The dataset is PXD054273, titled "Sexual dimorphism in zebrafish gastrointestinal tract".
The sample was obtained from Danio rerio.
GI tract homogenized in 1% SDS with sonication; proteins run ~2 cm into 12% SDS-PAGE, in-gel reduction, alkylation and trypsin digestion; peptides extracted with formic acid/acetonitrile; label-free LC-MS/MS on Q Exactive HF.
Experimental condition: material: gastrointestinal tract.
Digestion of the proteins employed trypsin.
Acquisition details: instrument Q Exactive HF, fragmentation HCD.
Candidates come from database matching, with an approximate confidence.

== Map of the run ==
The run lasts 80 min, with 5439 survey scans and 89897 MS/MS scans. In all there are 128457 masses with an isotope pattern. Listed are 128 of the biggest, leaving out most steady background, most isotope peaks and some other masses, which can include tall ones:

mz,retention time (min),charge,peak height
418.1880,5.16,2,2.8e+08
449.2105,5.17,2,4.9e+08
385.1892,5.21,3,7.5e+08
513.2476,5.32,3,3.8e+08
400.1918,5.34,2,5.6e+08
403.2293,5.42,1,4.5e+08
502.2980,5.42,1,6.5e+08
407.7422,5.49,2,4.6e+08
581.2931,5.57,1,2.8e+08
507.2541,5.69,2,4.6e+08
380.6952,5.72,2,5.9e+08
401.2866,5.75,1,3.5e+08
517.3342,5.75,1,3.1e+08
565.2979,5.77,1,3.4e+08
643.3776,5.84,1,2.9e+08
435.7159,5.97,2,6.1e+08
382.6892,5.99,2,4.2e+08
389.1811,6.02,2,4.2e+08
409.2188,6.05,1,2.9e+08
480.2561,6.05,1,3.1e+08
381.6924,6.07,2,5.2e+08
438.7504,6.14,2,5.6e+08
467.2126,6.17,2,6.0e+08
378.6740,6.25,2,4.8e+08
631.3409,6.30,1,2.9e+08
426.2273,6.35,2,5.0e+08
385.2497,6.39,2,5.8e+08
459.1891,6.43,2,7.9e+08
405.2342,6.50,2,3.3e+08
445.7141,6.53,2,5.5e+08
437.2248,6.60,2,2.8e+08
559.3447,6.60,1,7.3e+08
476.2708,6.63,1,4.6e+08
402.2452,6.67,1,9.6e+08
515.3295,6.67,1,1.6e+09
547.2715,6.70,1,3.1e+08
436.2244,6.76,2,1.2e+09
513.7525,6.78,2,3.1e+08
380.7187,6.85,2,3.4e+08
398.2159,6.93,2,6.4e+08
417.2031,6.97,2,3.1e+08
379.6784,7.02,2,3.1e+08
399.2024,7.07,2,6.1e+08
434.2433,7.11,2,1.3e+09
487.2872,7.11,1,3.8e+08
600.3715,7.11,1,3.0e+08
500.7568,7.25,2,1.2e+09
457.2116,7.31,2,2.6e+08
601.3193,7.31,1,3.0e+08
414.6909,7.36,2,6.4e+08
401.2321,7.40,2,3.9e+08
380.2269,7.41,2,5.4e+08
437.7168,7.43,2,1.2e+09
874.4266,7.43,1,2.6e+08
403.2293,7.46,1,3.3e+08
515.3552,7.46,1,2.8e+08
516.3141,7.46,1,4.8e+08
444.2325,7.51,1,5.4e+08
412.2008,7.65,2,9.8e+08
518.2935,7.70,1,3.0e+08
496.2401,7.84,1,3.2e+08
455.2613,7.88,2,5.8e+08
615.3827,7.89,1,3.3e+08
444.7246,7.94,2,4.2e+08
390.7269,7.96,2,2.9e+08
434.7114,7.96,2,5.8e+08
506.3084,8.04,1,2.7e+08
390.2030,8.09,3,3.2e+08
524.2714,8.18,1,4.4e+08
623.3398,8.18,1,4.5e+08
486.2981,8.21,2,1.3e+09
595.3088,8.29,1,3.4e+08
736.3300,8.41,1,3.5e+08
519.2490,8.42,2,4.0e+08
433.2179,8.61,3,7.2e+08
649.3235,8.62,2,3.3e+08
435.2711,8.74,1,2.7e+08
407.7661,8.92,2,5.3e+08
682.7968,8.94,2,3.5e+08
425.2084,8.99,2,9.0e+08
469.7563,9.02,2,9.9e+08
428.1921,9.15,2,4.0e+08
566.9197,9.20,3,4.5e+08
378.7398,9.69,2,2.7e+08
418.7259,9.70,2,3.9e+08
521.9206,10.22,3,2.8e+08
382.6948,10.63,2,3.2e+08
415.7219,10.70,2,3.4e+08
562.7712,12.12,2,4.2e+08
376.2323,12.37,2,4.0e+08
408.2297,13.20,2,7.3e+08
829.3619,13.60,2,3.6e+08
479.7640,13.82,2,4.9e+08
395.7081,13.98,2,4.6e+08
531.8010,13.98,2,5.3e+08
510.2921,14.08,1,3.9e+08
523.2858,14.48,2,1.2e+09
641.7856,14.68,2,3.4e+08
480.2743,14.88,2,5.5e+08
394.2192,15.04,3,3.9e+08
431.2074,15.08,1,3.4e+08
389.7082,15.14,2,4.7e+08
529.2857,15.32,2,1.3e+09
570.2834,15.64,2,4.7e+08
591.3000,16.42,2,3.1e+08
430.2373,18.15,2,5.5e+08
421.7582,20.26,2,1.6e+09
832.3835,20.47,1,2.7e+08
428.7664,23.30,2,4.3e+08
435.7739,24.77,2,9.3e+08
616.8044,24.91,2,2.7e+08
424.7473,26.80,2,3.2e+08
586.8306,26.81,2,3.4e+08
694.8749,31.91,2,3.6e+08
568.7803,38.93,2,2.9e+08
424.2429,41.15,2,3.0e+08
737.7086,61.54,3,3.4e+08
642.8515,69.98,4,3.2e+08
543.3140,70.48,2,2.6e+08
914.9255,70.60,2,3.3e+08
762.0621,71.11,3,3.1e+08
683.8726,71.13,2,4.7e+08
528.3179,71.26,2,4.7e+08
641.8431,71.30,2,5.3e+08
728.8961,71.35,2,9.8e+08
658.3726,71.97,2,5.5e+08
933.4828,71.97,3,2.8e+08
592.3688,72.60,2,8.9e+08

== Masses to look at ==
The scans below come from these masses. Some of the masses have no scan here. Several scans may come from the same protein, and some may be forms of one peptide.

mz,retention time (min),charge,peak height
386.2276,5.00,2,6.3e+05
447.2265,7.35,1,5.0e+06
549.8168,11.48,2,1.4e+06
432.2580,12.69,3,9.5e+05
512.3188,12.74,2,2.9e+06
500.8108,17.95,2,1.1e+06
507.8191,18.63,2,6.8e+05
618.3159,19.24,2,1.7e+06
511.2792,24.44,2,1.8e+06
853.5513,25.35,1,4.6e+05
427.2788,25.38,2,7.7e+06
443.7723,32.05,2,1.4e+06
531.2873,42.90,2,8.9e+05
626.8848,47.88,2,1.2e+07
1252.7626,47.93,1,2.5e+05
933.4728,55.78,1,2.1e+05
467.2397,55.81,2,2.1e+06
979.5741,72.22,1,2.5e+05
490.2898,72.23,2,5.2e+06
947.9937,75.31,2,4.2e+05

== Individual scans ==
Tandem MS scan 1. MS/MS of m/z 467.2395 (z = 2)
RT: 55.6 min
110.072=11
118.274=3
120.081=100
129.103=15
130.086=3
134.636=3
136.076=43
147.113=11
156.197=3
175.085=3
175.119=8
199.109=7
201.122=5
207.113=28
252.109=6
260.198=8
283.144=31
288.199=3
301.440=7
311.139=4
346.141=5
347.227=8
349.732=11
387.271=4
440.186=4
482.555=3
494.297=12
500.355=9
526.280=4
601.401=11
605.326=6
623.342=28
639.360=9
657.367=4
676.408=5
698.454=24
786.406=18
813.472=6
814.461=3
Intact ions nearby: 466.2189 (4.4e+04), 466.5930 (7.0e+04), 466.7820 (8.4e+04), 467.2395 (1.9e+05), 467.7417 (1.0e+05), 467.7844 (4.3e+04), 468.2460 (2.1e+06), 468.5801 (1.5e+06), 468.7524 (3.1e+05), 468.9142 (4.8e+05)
First choice: FYEFSLK
How sure: firm
Source protein: Uncharacterized protein isoform X1 (fam49ba, A0AC58GH17)
Matched peaks: y1 = 147.113 | y2 = 260.198 | y3 = 347.227 | y4 = 494.297 | y5 = 623.342 | y6 = 786.406 | b2 = 311.139 | b3 = 440.186 | y1-H2O = 129.103 | y1-NH3 = 130.086 | y5-H2O = 605.326 | a2 = 283.144 | internal SL = 201.122 | immonium F = 120.081 | immonium Y = 136.076

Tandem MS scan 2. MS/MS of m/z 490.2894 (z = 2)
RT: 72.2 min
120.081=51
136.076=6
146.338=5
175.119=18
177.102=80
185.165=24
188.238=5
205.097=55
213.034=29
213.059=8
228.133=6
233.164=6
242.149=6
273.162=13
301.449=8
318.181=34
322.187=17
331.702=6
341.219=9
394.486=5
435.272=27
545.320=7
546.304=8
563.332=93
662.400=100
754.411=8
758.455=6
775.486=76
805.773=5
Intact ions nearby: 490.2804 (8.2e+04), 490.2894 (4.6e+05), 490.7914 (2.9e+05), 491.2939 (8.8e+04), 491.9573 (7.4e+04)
First choice: GFLVQLFR
How sure: firm
Source protein: NADH dehydrogenase [ubiquinone] 1 alpha subcomplex subunit 12 (ndufa12, Q498W6)
Matched peaks: y1 = 175.119 | y2 = 322.187 | y3 = 435.272 | y4 = 563.332 | y5 = 662.400 | y5^2+ = 331.702 | y6 = 775.486 | b2 = 205.097 | b3 = 318.181 | y4-H2O = 545.320 | y4-NH3 = 546.304 | y6-NH3 = 758.455 | a2 = 177.102 | internal VQ = 228.133 | internal QL = 242.149 | internal LVQ = 341.219 | immonium F = 120.081

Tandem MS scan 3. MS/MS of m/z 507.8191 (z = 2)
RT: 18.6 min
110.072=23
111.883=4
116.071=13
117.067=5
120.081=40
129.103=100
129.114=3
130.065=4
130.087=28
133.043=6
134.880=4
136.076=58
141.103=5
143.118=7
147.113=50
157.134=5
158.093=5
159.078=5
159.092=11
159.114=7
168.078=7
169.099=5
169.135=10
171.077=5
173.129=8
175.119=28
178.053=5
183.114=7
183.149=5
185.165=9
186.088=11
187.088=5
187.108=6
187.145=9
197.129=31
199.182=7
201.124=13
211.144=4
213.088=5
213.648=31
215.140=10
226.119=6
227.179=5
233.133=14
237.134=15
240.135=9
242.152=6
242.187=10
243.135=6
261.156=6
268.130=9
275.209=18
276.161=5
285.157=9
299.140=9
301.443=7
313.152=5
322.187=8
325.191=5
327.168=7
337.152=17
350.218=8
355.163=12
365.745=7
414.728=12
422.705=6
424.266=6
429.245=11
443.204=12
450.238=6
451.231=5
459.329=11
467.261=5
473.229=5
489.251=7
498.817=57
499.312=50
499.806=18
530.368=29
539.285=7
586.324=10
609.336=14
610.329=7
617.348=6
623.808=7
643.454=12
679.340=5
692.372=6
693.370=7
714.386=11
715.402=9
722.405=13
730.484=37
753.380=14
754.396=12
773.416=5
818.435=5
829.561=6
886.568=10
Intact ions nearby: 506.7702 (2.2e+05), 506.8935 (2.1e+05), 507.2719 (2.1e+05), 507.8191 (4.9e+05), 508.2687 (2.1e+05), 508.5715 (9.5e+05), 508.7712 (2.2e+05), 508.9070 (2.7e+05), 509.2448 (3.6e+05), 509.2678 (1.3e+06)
First choice: QGVSLAALKK
How sure: firm
Source protein: a variant or close relative of Histone H1-like (LOC141374966, A0AC58IZ23)
Matched peaks: y1 = 147.113 | y2 = 275.209 | y4 = 459.329 | y5 = 530.368 | y6 = 643.454 | y7 = 730.484 | y7^2+ = 365.745 | y8 = 829.561 | y9 = 886.568 | b2 = 186.088 | b3 = 285.157 | y1-H2O = 129.103 | y1-NH3 = 130.087 | b2-H2O = 168.078 | b3-NH3 = 268.130 | b4-NH3 = 355.163 | b5-H2O = 467.261 | b6-NH3 = 539.285 | b7-H2O = 609.336 | b7-NH3 = 610.329 | a2 = 158.093 | precursor-H2O^2+ = 498.817 | precursor-NH3^2+ = 499.312

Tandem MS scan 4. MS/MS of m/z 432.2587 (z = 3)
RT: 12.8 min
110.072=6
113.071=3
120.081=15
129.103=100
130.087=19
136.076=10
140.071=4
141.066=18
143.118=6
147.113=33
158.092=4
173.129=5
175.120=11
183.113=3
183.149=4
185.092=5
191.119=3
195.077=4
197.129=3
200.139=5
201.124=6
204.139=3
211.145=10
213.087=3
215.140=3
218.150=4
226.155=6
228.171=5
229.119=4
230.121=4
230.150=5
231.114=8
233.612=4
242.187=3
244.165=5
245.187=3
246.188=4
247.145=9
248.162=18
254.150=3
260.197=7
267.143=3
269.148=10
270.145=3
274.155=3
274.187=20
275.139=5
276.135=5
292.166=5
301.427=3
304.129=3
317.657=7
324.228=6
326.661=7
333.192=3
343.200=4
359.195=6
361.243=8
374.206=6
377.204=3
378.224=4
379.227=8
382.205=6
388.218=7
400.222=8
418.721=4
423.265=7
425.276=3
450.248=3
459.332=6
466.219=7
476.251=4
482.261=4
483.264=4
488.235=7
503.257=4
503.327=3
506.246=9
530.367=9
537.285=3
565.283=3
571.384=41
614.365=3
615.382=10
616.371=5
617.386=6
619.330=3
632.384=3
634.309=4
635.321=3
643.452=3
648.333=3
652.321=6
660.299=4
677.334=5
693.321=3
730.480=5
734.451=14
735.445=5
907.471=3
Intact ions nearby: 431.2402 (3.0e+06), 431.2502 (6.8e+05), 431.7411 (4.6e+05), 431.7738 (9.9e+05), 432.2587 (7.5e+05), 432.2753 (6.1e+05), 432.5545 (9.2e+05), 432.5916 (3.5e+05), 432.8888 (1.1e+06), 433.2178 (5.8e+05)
First choice: DRHGVSLAALKK
How sure: firm
Source protein: Histone H1-like (LOC141374966, A0AC58IZ23)
Matched peaks: y1 = 147.113 | y4 = 459.332 | y5 = 530.367 | y6 = 643.452 | y7 = 730.480 | b4 = 466.219 | b4^2+ = 233.612 | b5 = 565.283 | b6 = 652.321 | b6^2+ = 326.661 | b8^2+ = 418.721 | b9 = 907.471 | y1-H2O = 129.103 | y1-NH3 = 130.087 | b6-H2O = 634.309 | b6-H2O^2+ = 317.657 | b7-H2O^2+ = 374.206 | immonium H = 110.072

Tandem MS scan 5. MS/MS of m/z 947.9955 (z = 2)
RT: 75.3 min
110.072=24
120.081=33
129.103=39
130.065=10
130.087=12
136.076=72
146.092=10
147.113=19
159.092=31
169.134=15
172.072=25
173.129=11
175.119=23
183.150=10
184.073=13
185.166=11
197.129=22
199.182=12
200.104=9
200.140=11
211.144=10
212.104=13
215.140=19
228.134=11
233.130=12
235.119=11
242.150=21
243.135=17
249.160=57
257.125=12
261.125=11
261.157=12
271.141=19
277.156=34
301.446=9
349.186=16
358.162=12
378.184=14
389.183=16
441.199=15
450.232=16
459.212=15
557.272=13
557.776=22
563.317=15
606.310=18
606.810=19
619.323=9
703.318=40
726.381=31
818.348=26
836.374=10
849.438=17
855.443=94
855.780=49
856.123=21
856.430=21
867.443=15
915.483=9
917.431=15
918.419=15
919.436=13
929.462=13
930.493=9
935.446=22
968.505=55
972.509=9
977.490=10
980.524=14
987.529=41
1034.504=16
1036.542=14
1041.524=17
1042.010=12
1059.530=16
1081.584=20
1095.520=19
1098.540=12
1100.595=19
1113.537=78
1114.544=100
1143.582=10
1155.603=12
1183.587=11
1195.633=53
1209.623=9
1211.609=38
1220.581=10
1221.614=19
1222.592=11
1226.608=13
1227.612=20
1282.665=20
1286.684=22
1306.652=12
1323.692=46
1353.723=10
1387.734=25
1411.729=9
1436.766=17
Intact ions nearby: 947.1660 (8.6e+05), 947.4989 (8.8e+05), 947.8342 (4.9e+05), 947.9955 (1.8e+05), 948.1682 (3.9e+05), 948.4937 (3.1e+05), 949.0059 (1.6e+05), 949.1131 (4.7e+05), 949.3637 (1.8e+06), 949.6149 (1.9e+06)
First choice: LEDTLQNLLEYLTSSR
How sure: firm
Source protein: Uncharacterized protein isoform X1 (fam49ba, A0AC58GH17)
Matched peaks: y1 = 175.119 | y3 = 349.186 | y4 = 450.232 | y5 = 563.317 | y6 = 726.381 | y8 = 968.505 | y9 = 1081.584 | y10 = 1195.633 | y11 = 1323.692 | y12 = 1436.766 | b2 = 243.135 | b3 = 358.162 | b4 = 459.212 | y11-NH3 = 1306.652 | b4-H2O = 441.199 | a2 = 215.140 | immonium Y = 136.076

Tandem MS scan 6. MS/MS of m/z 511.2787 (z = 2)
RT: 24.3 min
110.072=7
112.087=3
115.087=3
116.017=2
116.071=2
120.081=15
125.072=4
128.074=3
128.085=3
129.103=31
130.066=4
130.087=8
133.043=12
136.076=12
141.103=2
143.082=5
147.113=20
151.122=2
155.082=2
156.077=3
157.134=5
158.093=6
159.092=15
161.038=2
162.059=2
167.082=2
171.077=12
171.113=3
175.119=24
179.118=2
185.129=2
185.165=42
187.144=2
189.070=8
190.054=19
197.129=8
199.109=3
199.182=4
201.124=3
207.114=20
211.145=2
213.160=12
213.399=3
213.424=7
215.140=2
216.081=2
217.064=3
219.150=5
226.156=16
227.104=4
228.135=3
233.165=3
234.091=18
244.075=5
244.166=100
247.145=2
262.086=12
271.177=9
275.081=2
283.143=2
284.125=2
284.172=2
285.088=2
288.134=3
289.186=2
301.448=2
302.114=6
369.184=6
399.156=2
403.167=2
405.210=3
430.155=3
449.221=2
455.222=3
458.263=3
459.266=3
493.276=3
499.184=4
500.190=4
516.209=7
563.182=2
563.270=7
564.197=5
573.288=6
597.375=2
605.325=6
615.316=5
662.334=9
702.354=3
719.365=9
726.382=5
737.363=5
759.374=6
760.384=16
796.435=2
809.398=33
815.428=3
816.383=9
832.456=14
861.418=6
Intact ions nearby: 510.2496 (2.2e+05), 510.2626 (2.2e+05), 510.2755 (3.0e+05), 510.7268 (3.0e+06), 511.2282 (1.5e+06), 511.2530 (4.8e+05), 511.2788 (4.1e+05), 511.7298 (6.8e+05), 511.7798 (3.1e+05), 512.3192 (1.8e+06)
First choice: VIFVNC(cam)AAK
How sure: firm
Source protein: Tetratricopeptide repeat protein 27 (ttc27, K7DY99)
Matched peaks: y1 = 147.113 | y3 = 289.186 | y4 = 449.221 | y5 = 563.270 | y6 = 662.334 | y7 = 809.398 | y7^2+ = 405.210 | b2 = 213.160 | y1-H2O = 129.103 | y1-NH3 = 130.087 | y2-NH3 = 201.124 | y3-H2O = 271.177 | a2 = 185.165 | immonium F = 120.081 | immonium C(cam) = 133.043

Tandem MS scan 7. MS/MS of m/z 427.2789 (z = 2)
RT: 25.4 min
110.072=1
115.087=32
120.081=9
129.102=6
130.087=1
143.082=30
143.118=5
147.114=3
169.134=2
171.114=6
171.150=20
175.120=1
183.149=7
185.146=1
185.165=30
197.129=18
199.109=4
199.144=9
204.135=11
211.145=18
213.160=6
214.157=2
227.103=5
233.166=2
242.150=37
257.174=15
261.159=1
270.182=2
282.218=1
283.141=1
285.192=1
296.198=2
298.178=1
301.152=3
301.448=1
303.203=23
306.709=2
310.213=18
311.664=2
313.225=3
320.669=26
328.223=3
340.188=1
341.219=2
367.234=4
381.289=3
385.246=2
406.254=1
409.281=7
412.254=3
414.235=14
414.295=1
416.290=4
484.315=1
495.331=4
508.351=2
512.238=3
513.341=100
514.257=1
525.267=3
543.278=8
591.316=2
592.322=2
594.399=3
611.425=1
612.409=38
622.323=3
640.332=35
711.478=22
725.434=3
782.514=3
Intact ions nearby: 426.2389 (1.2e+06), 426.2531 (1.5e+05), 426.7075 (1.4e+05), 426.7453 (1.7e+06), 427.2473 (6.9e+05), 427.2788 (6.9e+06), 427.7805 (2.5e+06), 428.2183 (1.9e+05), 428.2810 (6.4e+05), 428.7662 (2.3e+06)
First choice: AAVVPLVGK
How sure: firm
Source protein: Uncharacterized protein isoform X1 (fam49ba, A0AC58GH17)
Matched peaks: y1 = 147.114 | y2 = 204.135 | y3 = 303.203 | y4 = 416.290 | y5 = 513.341 | y5^2+ = 257.174 | y6 = 612.409 | y6^2+ = 306.709 | y7 = 711.478 | y8 = 782.514 | b2 = 143.082 | b3 = 242.150 | b4 = 341.219 | y1-H2O = 129.102 | y1-NH3 = 130.087 | y3-H2O = 285.192 | a2 = 115.087 | a3 = 214.157 | a4 = 313.225 | internal AV-CO = 143.118 | internal VP-CO = 169.134 | internal AV = 171.114 | internal VV-CO = 171.150 | internal PL-CO = 183.149 | internal LV-CO = 185.165 | internal VP = 197.129 | internal VV = 199.144 | internal PL = 211.145 | internal LV = 213.160 | internal AVV = 270.182 | internal VVP = 296.198 | internal VPL = 310.213 | internal AVVP = 367.234 | internal VVPL = 409.281

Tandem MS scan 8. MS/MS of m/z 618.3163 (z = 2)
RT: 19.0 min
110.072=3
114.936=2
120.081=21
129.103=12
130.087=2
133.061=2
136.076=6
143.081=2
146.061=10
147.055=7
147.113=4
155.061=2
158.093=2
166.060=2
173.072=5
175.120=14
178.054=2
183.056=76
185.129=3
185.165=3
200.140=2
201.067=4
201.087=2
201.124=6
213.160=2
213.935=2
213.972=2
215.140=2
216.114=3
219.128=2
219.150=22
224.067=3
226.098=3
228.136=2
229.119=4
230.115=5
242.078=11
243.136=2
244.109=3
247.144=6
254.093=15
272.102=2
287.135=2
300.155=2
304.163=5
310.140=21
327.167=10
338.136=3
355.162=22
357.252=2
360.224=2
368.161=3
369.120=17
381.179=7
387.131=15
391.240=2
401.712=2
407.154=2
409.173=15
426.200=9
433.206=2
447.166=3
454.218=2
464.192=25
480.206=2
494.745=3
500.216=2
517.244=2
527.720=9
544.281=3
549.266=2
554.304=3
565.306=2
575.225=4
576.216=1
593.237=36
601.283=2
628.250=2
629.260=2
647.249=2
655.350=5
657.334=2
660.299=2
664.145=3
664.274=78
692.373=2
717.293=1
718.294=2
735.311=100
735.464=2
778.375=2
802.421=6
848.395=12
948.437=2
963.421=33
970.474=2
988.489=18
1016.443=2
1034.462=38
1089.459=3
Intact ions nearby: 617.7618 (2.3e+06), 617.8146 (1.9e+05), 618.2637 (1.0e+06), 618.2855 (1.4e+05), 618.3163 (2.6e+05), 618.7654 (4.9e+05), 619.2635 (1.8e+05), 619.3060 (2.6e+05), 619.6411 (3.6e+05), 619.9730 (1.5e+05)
First choice: FVGEFTGHGGVK selected as M+1
How sure: good
Source protein: NADH dehydrogenase [ubiquinone] 1 alpha subcomplex subunit 12 (ndufa12, Q498W6)
Matched peaks: y1 = 147.113 | y4 = 360.224 | y6 = 554.304 | y7 = 655.350 | y8 = 802.421 | y8^2+ = 401.712 | y10 = 988.489 | y10^2+ = 494.745 | y11^2+ = 544.281 | b2 = 247.144 | b3 = 304.163 | b4 = 433.206 | y1-H2O = 129.103 | y1-NH3 = 130.087 | y10-H2O = 970.474 | a2 = 219.150 | immonium H = 110.072 | immonium F = 120.081

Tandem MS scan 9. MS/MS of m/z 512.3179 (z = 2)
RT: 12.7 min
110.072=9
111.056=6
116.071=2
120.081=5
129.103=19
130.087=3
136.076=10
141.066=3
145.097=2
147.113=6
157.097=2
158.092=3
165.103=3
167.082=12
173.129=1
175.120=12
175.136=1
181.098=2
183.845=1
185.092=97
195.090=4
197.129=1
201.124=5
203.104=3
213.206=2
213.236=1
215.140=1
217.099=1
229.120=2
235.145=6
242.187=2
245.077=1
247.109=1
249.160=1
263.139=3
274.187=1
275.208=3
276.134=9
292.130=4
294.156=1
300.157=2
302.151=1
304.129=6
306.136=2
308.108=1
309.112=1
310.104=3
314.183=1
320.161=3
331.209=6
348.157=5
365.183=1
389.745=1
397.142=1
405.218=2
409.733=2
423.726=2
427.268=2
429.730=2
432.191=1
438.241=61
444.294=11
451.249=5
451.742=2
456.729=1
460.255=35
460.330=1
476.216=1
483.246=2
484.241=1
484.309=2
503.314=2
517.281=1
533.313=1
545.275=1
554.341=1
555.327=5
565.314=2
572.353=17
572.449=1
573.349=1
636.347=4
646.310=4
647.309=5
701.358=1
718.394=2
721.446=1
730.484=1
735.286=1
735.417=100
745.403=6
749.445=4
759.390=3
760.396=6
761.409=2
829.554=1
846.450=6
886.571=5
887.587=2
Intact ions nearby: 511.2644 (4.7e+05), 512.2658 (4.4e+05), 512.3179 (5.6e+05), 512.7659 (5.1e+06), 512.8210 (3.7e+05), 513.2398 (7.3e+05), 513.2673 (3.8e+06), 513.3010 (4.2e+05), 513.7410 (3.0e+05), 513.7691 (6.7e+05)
Relative to scan 4, this peptide measures about 271.13 Da lighter. The peaks in common include that scan's y1 and y7. Moved by the same mass: scan 4's b4 to 195.090 (b2 here), b5 to 294.156 (b3 here), b9 to 636.347 (b7 here).
First choice: HGVSLAALKK
How sure: good
Source protein: Histone H1-like (LOC141374966, A0AC58IZ23)
Matched peaks: y1 = 147.113 | y2 = 275.208 | y7 = 730.484 | y8 = 829.554 | y9 = 886.571 | b2 = 195.090 | b3 = 294.156 | b6 = 565.314 | b7 = 636.347 | b8 = 749.445 | y1-H2O = 129.103 | y1-NH3 = 130.087 | precursor-H2O^2+ = 503.314 | immonium H = 110.072

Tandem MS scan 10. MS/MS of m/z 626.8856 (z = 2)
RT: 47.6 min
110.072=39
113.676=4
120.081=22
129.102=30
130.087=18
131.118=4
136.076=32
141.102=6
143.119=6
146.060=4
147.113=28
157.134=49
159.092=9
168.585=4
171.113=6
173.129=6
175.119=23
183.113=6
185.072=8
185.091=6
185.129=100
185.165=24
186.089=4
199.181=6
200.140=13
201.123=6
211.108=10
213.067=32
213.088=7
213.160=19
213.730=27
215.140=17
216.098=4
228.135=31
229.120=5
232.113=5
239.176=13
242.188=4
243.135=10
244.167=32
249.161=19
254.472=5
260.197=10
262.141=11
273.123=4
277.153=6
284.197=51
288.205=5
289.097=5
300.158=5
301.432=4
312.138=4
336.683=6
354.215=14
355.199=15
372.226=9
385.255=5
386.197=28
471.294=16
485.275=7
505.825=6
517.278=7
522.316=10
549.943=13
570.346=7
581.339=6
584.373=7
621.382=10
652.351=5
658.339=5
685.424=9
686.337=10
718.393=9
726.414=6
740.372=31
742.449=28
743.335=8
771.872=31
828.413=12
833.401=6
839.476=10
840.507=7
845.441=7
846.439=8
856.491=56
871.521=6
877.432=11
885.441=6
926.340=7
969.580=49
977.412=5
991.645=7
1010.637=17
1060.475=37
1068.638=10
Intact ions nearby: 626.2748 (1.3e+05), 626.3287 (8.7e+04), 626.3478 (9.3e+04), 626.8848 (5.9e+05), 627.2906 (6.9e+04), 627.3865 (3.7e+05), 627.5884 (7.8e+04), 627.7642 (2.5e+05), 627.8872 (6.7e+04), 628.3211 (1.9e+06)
First choice: ALVLNGTLVQPK
How sure: firm
Source protein: Histone H1-like (LOC141374966, A0AC58IZ23)
Matched peaks: y1 = 147.113 | y2 = 244.167 | y3 = 372.226 | y4 = 471.294 | y5 = 584.373 | y6 = 685.424 | y7 = 742.449 | y8 = 856.491 | y9 = 969.580 | y10 = 1068.638 | b2 = 185.129 | b3 = 284.197 | y1-H2O = 129.102 | y1-NH3 = 130.087 | y3-H2O = 354.215 | y3-NH3 = 355.199 | a2 = 157.134

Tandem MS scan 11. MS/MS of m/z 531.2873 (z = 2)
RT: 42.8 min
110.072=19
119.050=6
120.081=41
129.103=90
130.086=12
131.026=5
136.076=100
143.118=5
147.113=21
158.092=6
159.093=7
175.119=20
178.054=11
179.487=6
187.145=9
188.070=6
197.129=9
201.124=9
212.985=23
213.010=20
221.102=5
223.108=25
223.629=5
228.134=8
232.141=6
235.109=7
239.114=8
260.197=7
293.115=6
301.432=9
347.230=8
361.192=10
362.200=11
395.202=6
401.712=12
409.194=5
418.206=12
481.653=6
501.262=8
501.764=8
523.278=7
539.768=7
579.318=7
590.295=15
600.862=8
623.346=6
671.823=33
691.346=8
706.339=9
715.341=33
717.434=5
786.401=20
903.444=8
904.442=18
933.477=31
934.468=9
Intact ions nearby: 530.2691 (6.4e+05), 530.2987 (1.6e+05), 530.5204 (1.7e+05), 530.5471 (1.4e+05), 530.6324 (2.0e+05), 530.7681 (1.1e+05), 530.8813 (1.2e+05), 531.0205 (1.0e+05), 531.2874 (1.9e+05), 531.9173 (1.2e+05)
Compared with scan 1, this peptide measures about 128.10 Da heavier. Shared peaks include scan 1's y1, y2, y3, y5 and y6.
First choice: KFYEFSLK
How sure: firm
Source protein: Uncharacterized protein isoform X1 (fam49ba, A0AC58GH17)
Matched peaks: y1 = 147.113 | y2 = 260.197 | y3 = 347.230 | y5 = 623.346 | y6 = 786.401 | y7 = 933.477 | b5 = 715.341 | y1-H2O = 129.103 | y1-NH3 = 130.086 | immonium F = 120.081 | immonium Y = 136.076

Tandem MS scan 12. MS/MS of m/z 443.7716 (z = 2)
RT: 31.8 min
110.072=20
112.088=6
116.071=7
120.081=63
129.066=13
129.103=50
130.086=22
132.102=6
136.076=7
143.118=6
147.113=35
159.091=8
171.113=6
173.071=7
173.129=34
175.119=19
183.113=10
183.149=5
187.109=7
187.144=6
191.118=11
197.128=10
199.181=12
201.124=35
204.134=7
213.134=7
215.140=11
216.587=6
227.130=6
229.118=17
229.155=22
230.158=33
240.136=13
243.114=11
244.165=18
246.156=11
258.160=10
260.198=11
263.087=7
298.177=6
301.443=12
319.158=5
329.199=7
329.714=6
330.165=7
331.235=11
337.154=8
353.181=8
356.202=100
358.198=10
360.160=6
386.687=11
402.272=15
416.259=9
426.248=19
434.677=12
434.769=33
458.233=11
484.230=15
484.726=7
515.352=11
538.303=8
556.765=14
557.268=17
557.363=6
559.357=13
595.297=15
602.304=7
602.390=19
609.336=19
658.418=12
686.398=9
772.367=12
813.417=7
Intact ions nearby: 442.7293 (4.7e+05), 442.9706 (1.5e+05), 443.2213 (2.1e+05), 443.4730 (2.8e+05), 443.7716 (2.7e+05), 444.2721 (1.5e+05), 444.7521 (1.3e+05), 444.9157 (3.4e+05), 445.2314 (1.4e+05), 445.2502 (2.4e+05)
Against scan 3, the neutral mass is about 128.10 Da lighter. The peaks in common include scan 3's y1. Moved by the same mass: that scan's y4 to 331.235 (y3 here), y5 to 402.272 (y4 here), y6 to 515.352 (y5 here), y7 to 602.390 (y6 here).
First choice: QGVSLAALK
How sure: firm
Source protein: a variant or close relative of Histone H1-like (LOC141374966, A0AC58IZ23)
Matched peaks: y1 = 147.113 | y2 = 260.198 | y3 = 331.235 | y4 = 402.272 | y5 = 515.352 | y6 = 602.390 | y1-H2O = 129.103 | y1-NH3 = 130.086 | b6-H2O = 538.303 | b7-H2O = 609.336 | precursor-H2O^2+ = 434.769

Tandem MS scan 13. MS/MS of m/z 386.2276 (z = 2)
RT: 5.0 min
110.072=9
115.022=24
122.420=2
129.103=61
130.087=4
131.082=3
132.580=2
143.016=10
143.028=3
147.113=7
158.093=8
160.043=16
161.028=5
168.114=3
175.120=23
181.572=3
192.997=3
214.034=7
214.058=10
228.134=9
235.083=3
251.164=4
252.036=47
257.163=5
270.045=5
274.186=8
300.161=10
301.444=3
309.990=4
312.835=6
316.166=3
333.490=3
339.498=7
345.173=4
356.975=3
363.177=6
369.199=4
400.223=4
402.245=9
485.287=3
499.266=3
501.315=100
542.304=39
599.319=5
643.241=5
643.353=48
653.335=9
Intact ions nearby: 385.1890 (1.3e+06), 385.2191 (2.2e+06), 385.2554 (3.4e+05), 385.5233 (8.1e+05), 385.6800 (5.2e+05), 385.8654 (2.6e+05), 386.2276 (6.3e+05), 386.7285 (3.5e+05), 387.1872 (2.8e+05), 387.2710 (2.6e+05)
First choice: KTGPNVR
How sure: good
Source protein: a variant or close relative of Histone H1-like (LOC141374966, A0AC58IZ23)
Matched peaks: y1 = 175.120 | y2 = 274.186 | y4 = 485.287 | y5 = 542.304 | y6 = 643.353 | y1-NH3 = 158.093 | y2-NH3 = 257.163

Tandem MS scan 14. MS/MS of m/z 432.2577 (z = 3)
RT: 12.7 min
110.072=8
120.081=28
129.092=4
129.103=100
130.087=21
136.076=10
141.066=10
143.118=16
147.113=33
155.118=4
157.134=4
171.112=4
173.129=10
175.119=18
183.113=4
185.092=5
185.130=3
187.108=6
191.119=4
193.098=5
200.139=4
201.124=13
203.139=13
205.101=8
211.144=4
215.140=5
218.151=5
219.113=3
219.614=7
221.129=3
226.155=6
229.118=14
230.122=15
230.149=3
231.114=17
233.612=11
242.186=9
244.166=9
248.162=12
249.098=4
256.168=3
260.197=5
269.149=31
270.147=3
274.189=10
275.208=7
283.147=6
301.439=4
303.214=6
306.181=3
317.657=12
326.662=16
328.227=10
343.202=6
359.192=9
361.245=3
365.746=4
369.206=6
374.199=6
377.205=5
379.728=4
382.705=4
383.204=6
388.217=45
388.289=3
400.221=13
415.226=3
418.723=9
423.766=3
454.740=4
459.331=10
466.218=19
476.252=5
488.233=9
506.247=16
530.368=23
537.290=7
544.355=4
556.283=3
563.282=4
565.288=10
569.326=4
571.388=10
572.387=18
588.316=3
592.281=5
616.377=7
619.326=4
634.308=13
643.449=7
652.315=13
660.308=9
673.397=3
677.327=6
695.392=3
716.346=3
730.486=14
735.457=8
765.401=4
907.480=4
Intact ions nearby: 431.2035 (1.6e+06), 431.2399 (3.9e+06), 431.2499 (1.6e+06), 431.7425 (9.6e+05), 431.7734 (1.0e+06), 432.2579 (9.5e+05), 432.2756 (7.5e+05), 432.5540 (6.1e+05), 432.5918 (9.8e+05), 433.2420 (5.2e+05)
The same precursor as scan 4 and at about the same time. The peaks in common include that scan's b6^2+, b8^2+, b9, y1, y4, y5, y6 and y7.
First choice: DRHGVSLAALKK
How sure: firm
Source protein: Histone H1-like (LOC141374966, A0AC58IZ23)
Matched peaks: y1 = 147.113 | y2 = 275.208 | y3 = 388.289 | y4 = 459.331 | y5 = 530.368 | y6 = 643.449 | y7 = 730.486 | y7^2+ = 365.746 | b3^2+ = 205.101 | b4 = 466.218 | b4^2+ = 233.612 | b5 = 565.288 | b5^2+ = 283.147 | b6 = 652.315 | b6^2+ = 326.662 | b7 = 765.401 | b7^2+ = 383.204 | b8^2+ = 418.723 | b9 = 907.480 | y1-H2O = 129.103 | y1-NH3 = 130.087 | b6-H2O = 634.308 | b6-H2O^2+ = 317.657 | b7-H2O^2+ = 374.199 | a5 = 537.290 | internal LAA = 256.168 | immonium H = 110.072

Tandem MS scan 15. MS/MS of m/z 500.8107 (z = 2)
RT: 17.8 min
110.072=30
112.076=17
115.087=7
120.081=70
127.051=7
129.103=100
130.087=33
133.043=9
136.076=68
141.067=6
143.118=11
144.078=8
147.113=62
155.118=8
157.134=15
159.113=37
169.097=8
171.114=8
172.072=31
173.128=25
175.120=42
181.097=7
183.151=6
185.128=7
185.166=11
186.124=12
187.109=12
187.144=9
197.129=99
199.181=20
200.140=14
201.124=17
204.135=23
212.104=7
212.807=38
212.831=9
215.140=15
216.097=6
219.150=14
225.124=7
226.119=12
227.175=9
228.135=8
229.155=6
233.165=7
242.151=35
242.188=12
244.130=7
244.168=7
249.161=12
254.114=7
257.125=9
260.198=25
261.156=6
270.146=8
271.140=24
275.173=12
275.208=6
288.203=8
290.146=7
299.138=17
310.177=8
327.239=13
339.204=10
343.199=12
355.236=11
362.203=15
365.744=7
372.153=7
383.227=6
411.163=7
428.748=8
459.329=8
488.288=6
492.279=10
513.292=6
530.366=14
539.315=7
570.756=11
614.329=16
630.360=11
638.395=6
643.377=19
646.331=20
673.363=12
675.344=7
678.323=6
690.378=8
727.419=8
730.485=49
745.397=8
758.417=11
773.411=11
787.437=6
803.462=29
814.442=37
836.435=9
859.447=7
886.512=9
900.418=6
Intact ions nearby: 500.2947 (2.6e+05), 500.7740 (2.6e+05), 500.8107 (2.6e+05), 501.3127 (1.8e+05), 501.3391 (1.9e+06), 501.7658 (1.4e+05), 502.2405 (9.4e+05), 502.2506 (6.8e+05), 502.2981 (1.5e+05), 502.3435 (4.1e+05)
First choice: NGVSLAALKK
How sure: firm
Source protein: a variant or close relative of Histone H1-like (LOC141374966, A0AC58IZ23)
Matched peaks: y1 = 147.113 | y2 = 275.208 | y4 = 459.329 | y5 = 530.366 | y7 = 730.485 | y7^2+ = 365.744 | b2 = 172.072 | b3 = 271.140 | y1-H2O = 129.103 | y1-NH3 = 130.087 | b3-NH3 = 254.114 | a2 = 144.078

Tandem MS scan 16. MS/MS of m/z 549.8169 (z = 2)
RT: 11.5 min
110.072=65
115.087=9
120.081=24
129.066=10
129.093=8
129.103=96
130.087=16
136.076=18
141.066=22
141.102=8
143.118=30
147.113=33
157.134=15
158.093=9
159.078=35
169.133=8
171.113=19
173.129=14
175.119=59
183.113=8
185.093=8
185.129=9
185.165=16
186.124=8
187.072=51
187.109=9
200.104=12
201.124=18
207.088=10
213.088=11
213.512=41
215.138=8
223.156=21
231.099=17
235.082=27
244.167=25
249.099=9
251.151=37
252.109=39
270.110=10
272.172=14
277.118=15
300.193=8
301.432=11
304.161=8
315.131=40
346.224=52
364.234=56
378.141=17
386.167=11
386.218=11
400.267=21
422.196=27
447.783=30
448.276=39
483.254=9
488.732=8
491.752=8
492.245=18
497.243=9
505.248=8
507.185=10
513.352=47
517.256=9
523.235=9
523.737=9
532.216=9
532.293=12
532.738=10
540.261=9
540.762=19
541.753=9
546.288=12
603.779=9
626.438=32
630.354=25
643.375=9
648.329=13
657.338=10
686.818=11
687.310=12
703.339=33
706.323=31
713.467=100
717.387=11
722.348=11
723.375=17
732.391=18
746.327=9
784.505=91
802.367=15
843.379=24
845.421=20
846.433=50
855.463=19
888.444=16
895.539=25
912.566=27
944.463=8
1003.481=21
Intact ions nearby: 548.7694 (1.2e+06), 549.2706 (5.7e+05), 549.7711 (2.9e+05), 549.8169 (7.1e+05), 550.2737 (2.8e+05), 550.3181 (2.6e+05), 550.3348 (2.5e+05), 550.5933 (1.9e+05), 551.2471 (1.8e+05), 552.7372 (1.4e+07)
First choice: GEQASILRPK
How sure: firm
Source protein: Tetratricopeptide repeat protein 27 (ttc27, K7DY99)
Matched peaks: y1 = 147.113 | y2 = 244.167 | y3 = 400.267 | y4 = 513.352 | y5 = 626.438 | y6 = 713.467 | y7 = 784.505 | y8 = 912.566 | b2 = 187.072 | b3 = 315.131 | b4 = 386.167 | b8 = 855.463 | y1-H2O = 129.103 | y1-NH3 = 130.087 | y8-NH3 = 895.539 | y8-H2O^2+ = 447.783 | y8-NH3^2+ = 448.276 | a2 = 159.078

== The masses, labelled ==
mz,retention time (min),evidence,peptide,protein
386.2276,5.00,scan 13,KTGPNVR,a variant or close relative of Histone H1-like (A0AC58IZ23)
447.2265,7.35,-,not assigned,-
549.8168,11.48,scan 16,GEQASILRPK,ttc27
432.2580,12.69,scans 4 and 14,DRHGVSLAALKK,Histone H1-like (A0AC58IZ23)
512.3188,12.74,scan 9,HGVSLAALKK,Histone H1-like (A0AC58IZ23)
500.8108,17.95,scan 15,NGVSLAALKK,a variant or close relative of Histone H1-like (A0AC58IZ23)
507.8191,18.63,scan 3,QGVSLAALKK,a variant or close relative of Histone H1-like (A0AC58IZ23)
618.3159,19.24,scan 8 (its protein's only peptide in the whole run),FVGEFTGHGGVK selected as M+1,ndufa12 (rests on one peptide)
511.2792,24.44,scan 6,VIFVNC(cam)AAK,ttc27
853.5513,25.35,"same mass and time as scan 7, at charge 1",AAVVPLVGK,fam49ba
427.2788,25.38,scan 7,AAVVPLVGK,fam49ba
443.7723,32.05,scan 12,QGVSLAALK,a variant or close relative of Histone H1-like (A0AC58IZ23)
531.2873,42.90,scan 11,KFYEFSLK,fam49ba
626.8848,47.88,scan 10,ALVLNGTLVQPK,Histone H1-like (A0AC58IZ23)
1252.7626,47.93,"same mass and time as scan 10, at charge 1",ALVLNGTLVQPK,Histone H1-like (A0AC58IZ23)
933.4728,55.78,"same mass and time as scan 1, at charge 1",FYEFSLK,fam49ba
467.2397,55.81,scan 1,FYEFSLK,fam49ba
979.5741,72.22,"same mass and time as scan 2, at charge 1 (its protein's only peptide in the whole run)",GFLVQLFR,ndufa12 (rests on one peptide)
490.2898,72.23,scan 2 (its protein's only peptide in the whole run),GFLVQLFR,ndufa12 (rests on one peptide)
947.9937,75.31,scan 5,LEDTLQNLLEYLTSSR,fam49ba

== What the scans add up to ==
- Scans 1, 5, 7 and 11: 4 peptides of Uncharacterized protein isoform X1 (fam49ba, A0AC58GH17). These scans cover residues 81-89 and 92-115 of its 325 residues.
- Scans 2 and 8: 2 peptides of NADH dehydrogenase [ubiquinone] 1 alpha subcomplex subunit 12 (ndufa12, Q498W6). These scans cover residues 11-30 of its 146 residues.
- Scans 3, 4, 9, 10, 12, 13, 14 and 15: 7 peptides of Histone H1-like (LOC141374966, A0AC58IZ23) or of its close relatives.
- Scans 6 and 16: 2 peptides of Tetratricopeptide repeat protein 27 (ttc27, K7DY99). These scans cover residues 161-169 and 681-690 of its 839 residues.